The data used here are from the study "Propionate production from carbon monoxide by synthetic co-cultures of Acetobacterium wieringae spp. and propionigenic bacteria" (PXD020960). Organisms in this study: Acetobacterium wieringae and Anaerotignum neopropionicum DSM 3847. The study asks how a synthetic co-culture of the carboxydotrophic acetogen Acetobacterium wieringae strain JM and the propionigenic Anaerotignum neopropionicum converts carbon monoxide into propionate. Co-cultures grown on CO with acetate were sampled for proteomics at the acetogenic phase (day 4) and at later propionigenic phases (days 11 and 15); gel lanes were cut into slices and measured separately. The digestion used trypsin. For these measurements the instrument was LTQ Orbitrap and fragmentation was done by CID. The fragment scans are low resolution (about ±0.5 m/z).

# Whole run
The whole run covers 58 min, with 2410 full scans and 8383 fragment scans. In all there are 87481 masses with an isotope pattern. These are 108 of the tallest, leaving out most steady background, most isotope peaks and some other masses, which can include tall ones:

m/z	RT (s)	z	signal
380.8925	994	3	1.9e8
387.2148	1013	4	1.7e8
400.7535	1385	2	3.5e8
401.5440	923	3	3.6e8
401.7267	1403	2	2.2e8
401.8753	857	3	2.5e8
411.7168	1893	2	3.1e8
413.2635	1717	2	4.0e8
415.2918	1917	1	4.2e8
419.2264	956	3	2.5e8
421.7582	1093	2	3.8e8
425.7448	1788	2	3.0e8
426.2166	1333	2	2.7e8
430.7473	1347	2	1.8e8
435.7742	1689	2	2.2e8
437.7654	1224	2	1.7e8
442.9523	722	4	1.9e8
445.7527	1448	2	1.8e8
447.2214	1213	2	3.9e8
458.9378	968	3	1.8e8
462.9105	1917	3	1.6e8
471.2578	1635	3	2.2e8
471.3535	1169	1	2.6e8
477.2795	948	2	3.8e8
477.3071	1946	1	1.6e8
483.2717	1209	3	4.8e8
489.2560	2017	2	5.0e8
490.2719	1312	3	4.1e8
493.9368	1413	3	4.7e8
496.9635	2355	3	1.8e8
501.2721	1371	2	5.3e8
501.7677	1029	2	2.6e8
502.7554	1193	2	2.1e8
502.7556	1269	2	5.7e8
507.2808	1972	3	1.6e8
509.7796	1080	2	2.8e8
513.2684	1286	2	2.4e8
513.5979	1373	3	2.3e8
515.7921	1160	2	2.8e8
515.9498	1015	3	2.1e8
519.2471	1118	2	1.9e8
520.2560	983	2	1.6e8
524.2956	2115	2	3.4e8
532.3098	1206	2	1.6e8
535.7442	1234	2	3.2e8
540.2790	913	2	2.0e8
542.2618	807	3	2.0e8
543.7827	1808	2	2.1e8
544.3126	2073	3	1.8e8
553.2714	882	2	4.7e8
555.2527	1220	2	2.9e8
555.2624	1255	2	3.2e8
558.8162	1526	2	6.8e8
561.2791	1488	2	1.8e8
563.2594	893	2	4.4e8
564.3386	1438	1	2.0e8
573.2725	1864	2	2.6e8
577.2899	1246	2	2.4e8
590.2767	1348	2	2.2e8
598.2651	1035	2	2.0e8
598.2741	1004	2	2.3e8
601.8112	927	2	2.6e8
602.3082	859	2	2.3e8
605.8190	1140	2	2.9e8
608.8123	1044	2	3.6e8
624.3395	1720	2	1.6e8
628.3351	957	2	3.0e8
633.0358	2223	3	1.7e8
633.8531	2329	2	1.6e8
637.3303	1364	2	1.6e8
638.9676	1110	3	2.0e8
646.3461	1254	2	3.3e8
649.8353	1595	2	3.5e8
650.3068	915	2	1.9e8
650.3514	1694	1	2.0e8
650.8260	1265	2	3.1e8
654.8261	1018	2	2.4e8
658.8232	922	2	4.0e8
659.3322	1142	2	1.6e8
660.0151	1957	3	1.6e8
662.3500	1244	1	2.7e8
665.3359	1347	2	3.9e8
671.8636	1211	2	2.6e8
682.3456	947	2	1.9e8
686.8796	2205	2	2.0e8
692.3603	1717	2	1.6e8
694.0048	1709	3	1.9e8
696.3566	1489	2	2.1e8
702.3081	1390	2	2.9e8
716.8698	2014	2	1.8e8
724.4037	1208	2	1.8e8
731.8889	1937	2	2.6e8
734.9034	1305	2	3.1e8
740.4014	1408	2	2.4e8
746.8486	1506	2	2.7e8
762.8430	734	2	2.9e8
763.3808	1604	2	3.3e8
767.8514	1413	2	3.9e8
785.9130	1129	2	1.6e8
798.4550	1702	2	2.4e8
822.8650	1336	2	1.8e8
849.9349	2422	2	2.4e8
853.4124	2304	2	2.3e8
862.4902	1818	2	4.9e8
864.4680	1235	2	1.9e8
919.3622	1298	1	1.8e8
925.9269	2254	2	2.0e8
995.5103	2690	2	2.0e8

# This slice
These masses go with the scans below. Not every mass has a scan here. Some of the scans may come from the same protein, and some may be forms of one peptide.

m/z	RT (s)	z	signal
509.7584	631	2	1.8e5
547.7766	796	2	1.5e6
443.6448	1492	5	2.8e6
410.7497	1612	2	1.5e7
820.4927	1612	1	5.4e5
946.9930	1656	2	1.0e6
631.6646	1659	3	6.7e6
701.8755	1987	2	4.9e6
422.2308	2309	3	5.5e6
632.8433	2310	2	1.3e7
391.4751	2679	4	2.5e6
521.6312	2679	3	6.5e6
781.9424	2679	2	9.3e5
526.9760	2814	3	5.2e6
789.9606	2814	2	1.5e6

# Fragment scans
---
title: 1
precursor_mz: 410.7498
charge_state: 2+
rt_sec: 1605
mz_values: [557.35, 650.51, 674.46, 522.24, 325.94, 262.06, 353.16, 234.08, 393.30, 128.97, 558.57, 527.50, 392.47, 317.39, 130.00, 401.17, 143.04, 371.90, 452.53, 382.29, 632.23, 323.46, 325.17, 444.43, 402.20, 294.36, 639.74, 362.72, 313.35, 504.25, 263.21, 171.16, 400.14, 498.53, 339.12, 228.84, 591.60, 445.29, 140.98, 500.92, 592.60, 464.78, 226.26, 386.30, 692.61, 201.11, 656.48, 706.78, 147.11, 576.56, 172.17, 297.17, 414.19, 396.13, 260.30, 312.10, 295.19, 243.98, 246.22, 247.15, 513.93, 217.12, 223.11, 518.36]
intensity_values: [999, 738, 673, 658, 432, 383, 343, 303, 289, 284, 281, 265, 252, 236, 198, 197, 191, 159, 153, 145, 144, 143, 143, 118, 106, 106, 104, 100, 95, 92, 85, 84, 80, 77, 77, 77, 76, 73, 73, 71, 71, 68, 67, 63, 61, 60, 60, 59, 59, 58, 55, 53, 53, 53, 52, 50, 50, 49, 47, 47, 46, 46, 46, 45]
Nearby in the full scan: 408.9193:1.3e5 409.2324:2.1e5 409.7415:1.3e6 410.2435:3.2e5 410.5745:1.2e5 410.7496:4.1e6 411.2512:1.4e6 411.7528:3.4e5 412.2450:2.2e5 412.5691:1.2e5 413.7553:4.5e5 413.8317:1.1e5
Top candidate: GLKDLFK
Confidence in the match: strong
Source protein: SHOCT domain-containing protein (FXB42_14355, A0A5D0WHZ1)
Fragment annotation:
143.04 a2+
147.11 y1+
171.16 b2+
262.06 y4++
294.36 y2+
325.94 y5++
382.29 y6++
414.19 b4+
522.24 y4+
527.50 b5+
650.51 y5+
656.48 b6-H2O+
674.46 b6+

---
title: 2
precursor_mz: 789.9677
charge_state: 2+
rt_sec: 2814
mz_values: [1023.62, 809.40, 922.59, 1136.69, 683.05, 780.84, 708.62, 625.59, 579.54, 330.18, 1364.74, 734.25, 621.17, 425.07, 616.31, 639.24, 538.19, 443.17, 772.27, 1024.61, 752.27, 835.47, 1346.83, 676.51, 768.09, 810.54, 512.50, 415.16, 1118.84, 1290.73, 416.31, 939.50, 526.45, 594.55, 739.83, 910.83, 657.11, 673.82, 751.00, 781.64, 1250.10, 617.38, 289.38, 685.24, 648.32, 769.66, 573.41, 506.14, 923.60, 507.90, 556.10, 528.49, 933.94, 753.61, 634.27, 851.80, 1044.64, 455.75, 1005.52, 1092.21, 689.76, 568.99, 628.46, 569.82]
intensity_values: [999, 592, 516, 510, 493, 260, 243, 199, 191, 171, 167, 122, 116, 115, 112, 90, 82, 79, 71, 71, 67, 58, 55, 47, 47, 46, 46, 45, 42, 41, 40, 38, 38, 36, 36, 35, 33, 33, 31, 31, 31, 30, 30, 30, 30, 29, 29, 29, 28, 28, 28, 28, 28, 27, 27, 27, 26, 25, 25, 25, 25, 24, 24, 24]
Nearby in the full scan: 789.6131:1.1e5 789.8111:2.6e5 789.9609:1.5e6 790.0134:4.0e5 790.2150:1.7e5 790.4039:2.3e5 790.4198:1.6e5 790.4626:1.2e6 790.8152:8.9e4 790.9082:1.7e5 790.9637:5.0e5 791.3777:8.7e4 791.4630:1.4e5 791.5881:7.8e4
Top candidate: TIDILTLTEYLKR
Confidence in the match: strong
Source protein: SHOCT domain-containing protein (FXB42_14355, A0A5D0WHZ1)
Fragment annotation:
330.18 b3+
415.16 a4+
425.07 b4-H2O+
443.17 b4+
512.50 y8++
528.49 a5+
538.19 b5-H2O+
568.99 y9++
579.54 y4+
616.31 y10-H2O++
625.59 y10++
639.24 b6-H2O+
683.05 y11++
708.62 y5+
780.84 prec-H2O++
809.40 y6+
810.54 y6+ isotope
922.59 y7+
923.60 y7+ isotope
1005.52 y8-H2O+
1023.62 y8+
1024.61 y8+ isotope
1136.69 y9+
1346.83 y11-H2O+
1364.74 y11+

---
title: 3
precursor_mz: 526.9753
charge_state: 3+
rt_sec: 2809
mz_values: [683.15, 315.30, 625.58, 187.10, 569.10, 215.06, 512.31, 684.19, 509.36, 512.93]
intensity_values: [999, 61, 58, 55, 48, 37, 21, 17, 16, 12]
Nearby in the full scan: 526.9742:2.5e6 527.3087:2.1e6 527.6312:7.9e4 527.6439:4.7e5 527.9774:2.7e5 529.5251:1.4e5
The same neutral mass as scan 2, at another charge and at about the same time. Recurring here: scan 2's y8++, y9++, y10++ and y11++.
Top candidate: TIDILTLTEYLKR
Confidence in the match: strong
Source protein: SHOCT domain-containing protein (FXB42_14355, A0A5D0WHZ1)
Fragment annotation:
187.10 a2+
215.06 b2+
512.31 y8++
569.10 y9++
625.58 y10++
683.15 y11++

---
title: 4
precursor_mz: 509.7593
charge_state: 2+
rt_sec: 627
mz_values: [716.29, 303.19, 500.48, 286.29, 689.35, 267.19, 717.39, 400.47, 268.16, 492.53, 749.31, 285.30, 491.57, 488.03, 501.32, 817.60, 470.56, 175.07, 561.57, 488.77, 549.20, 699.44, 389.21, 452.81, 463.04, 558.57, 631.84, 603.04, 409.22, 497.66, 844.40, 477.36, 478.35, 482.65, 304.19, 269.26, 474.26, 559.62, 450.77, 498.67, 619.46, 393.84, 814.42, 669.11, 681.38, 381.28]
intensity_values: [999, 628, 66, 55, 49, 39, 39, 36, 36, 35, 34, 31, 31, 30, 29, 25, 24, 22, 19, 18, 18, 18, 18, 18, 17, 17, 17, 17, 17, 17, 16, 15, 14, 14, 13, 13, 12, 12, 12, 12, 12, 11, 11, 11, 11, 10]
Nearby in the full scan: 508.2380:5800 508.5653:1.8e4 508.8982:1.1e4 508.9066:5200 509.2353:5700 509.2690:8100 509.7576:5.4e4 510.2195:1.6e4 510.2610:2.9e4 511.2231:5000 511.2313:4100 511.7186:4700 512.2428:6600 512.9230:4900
Top candidate: LRAEMDQR
Confidence in the match: strong
Source protein: SHOCT domain-containing protein (FXB42_14355, A0A5D0WHZ1)
Fragment annotation:
175.07 y1+
303.19 y2+
716.29 b6+
717.39 b6+ isotope
749.31 y6+

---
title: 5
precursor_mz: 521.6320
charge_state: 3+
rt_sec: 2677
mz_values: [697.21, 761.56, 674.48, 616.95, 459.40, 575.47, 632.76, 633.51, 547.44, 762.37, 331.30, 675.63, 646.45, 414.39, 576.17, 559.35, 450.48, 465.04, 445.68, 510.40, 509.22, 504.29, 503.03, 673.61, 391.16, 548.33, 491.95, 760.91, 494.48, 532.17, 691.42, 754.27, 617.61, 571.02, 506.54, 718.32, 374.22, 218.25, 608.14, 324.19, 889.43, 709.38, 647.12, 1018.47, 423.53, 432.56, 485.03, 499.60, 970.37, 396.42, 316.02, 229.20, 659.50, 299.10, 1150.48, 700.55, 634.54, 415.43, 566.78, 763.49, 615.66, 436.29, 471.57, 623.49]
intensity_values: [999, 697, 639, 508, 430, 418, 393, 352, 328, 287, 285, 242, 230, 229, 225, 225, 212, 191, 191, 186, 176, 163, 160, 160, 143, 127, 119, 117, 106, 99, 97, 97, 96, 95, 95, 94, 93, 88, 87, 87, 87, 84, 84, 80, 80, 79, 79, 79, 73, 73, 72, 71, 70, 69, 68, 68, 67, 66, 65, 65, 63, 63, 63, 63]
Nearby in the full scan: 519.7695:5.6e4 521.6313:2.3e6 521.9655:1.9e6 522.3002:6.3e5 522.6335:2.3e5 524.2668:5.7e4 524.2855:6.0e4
Compared with scan 1, this peptide measures about 742.39 Da heavier. The peaks in common include that scan's b4+ and b6+. Shifted by that mass, divided by the ion's charge: scan 1's y4++ to 632.76 (y11++ here), y5++ to 697.21 (y12++ here).
Top candidate: GLKDLFKDVTDLAK
Confidence in the match: very strong
Source protein: SHOCT domain-containing protein (FXB42_14355, A0A5D0WHZ1)
Fragment annotation:
218.25 y2+
331.30 y3+
396.42 b4-H2O+
414.39 b4+
415.43 b4+ isotope
445.68 y8++
450.48 b8-H2O++
459.40 b8++
465.04 y12+++
503.03 y13+++
509.22 b9++
547.44 y5+
548.33 y5+ isotope
559.35 b10++
575.47 y10++
608.14 b11-H2O++
616.95 b11++
632.76 y11++
646.45 y6+
673.61 b12++
674.48 b6+
675.63 b6+ isotope
697.21 y12++
709.38 b13++
761.56 y7+
762.37 y7+ isotope

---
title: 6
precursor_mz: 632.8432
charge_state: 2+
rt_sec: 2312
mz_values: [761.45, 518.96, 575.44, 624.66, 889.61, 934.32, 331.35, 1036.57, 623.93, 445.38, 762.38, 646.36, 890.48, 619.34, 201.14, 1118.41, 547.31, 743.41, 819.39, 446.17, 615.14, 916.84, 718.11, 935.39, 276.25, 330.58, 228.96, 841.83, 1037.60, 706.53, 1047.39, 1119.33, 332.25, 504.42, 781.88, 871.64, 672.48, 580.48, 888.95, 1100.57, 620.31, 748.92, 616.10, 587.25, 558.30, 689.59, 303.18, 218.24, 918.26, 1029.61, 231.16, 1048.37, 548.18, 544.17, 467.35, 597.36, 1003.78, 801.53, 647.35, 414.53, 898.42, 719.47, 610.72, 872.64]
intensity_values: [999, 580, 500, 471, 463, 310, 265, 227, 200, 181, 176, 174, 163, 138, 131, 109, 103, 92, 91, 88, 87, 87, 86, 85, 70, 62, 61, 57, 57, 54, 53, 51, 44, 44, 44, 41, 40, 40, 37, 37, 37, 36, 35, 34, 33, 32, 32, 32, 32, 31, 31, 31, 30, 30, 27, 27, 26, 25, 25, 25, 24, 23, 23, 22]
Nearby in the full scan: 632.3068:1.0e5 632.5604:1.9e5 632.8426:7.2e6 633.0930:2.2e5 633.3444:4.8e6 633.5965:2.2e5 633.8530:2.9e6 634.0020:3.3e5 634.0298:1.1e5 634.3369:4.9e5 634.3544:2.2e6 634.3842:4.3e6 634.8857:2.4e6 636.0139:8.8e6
Against scan 5, this peptide measures about 298.20 Da lighter. Shared peaks include scan 5's y2+, y3+, y5+, y6+, y7+, y8++ and y10++.
Top candidate: DLFKDVTDLAK
Confidence in the match: very strong
Source protein: SHOCT domain-containing protein (FXB42_14355, A0A5D0WHZ1)
Fragment annotation:
201.14 a2+ or y2-NH3+
218.24 y2+
228.96 b2+
331.35 y3+
445.38 y8++
504.42 b4+
518.96 y9++
547.31 y5+
548.18 y5+ isotope
575.44 y10++
619.34 b5+
620.31 b5+ isotope
623.93 prec-H2O++
624.66 prec-NH3++
646.36 y6+
647.35 y6+ isotope
743.41 y7-H2O+
761.45 y7+
762.38 y7+ isotope
801.53 b7-H2O+
819.39 b7+
889.61 y8+
890.48 y8+ isotope
934.32 b8+
935.39 b8+ isotope
1029.61 b9-H2O+
1036.57 y9+
1037.60 y9+ isotope
1047.39 b9+
1048.37 b9+ isotope
1100.57 b10-H2O+
1118.41 b10+
1119.33 b10+ isotope

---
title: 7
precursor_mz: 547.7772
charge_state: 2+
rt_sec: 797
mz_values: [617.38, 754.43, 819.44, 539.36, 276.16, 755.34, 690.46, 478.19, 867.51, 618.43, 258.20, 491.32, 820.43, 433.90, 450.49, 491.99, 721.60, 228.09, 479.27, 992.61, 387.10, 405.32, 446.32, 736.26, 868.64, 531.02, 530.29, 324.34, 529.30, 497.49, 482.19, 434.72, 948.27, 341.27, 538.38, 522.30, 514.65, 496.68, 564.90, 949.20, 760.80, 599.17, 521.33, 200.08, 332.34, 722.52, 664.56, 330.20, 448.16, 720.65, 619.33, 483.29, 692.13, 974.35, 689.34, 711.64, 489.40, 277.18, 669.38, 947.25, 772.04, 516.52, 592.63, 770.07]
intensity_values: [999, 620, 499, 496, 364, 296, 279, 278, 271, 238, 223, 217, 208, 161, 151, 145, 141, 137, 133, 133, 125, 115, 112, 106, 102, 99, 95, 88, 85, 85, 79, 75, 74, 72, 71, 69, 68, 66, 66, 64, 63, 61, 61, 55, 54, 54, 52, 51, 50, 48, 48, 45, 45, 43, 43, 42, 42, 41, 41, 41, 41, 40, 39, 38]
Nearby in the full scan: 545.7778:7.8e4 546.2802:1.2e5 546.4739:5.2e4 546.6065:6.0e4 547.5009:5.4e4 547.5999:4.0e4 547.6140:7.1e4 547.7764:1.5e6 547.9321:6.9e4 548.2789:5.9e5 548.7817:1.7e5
Top candidate: INLHPDEEK
Confidence in the match: very strong
Source protein: SHOCT domain-containing protein (FXB42_14355, A0A5D0WHZ1)
Fragment annotation:
228.09 b2+
258.20 y2-H2O+
276.16 y2+
324.34 b3-NH3+
341.27 b3+
405.32 y3+
491.32 y8++
617.38 y5+
618.43 y5+ isotope
690.46 b6+
754.43 y6+
755.34 y6+ isotope
819.44 b7+
820.43 b7+ isotope
867.51 y7+
868.64 y7+ isotope

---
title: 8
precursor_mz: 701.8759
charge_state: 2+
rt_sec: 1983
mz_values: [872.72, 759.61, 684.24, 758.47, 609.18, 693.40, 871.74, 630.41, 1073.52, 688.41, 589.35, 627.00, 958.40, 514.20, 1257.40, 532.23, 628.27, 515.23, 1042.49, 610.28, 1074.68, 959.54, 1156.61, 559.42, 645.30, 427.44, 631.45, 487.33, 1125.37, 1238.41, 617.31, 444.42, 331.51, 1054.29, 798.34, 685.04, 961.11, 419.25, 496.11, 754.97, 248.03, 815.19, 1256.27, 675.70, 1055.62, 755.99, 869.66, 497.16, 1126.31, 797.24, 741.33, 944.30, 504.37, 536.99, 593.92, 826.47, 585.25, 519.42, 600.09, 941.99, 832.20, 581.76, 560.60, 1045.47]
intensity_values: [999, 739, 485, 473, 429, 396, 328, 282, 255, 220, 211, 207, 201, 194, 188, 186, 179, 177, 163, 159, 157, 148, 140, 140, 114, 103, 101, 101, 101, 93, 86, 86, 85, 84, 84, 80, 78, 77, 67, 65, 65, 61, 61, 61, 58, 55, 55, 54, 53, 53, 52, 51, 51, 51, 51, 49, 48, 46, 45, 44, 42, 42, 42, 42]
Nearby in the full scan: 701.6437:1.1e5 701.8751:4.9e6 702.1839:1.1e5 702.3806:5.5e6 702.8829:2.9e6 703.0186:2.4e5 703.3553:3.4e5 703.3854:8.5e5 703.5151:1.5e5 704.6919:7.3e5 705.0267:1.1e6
Top candidate: ESIDSIQADLALK
Confidence in the match: very strong
Source protein: SHOCT domain-containing protein (FXB42_14355, A0A5D0WHZ1)
Fragment annotation:
444.42 y4+
504.37 a5+
514.20 b5-H2O+
532.23 b5+
559.42 y5+
560.60 y5+ isotope
593.92 y11++
617.31 a6+
630.41 y6+
631.45 y6+ isotope
645.30 b6+
758.47 y7+
826.47 b8-H2O+
871.74 y8+
1073.52 y10+
1074.68 y10+ isotope

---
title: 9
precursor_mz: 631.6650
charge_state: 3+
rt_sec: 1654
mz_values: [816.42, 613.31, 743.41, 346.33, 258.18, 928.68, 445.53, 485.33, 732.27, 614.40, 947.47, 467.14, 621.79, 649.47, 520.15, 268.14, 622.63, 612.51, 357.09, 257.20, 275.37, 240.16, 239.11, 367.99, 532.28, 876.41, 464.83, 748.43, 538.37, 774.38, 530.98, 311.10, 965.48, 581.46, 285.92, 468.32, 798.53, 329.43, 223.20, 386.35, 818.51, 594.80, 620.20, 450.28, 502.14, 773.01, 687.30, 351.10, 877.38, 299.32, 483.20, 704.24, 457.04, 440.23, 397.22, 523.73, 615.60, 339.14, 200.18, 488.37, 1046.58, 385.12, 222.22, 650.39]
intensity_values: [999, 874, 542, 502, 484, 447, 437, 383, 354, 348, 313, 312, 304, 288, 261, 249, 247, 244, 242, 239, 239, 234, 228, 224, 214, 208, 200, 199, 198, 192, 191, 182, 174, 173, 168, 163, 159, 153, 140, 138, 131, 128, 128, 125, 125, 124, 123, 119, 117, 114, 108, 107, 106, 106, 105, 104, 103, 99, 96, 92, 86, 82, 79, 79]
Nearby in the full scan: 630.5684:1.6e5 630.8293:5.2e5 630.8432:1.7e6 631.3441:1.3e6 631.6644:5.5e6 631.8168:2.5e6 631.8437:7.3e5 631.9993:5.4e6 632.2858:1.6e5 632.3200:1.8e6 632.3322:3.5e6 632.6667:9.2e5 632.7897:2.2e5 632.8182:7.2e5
Top candidate: NFSDKLLM[Oxidation]PVNSPVSTK
Confidence in the match: strong
Source protein: SHOCT domain-containing protein (FXB42_14355, A0A5D0WHZ1)
Fragment annotation:
464.83 y9++
483.20 b8++
538.37 y10++
581.46 b10++
594.80 y11++
687.30 b6-H2O+
732.27 y7+
773.01 y14++
816.42 y15++
818.51 b7+
928.68 y9+
965.48 b8+

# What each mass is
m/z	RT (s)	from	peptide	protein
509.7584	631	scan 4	LRAEMDQR	SHOCT domain-containing protein (A0A5D0WHZ1)
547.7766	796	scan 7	INLHPDEEK	SHOCT domain-containing protein (A0A5D0WHZ1)
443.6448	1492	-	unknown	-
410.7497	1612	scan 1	GLKDLFK	SHOCT domain-containing protein (A0A5D0WHZ1)
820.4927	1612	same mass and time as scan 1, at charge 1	GLKDLFK	SHOCT domain-containing protein (A0A5D0WHZ1)
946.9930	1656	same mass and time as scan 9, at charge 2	NFSDKLLM[Oxidation]PVNSPVSTK	SHOCT domain-containing protein (A0A5D0WHZ1)
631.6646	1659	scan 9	NFSDKLLM[Oxidation]PVNSPVSTK	SHOCT domain-containing protein (A0A5D0WHZ1)
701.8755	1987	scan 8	ESIDSIQADLALK	SHOCT domain-containing protein (A0A5D0WHZ1)
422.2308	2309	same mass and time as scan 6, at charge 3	DLFKDVTDLAK	SHOCT domain-containing protein (A0A5D0WHZ1)
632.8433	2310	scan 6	DLFKDVTDLAK	SHOCT domain-containing protein (A0A5D0WHZ1)
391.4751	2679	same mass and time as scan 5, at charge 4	GLKDLFKDVTDLAK	SHOCT domain-containing protein (A0A5D0WHZ1)
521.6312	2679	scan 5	GLKDLFKDVTDLAK	SHOCT domain-containing protein (A0A5D0WHZ1)
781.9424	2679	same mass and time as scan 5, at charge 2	GLKDLFKDVTDLAK	SHOCT domain-containing protein (A0A5D0WHZ1)
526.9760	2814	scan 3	TIDILTLTEYLKR	SHOCT domain-containing protein (A0A5D0WHZ1)
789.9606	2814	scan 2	TIDILTLTEYLKR	SHOCT domain-containing protein (A0A5D0WHZ1)

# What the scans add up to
- Scans 1, 2, 3, 4, 5, 6, 7, 8 and 9: 8 peptides of SHOCT domain-containing protein (FXB42_14355, A0A5D0WHZ1). These scans cover residues 2-28, 35-42, 79-104 and 195-207 of its 404 residues.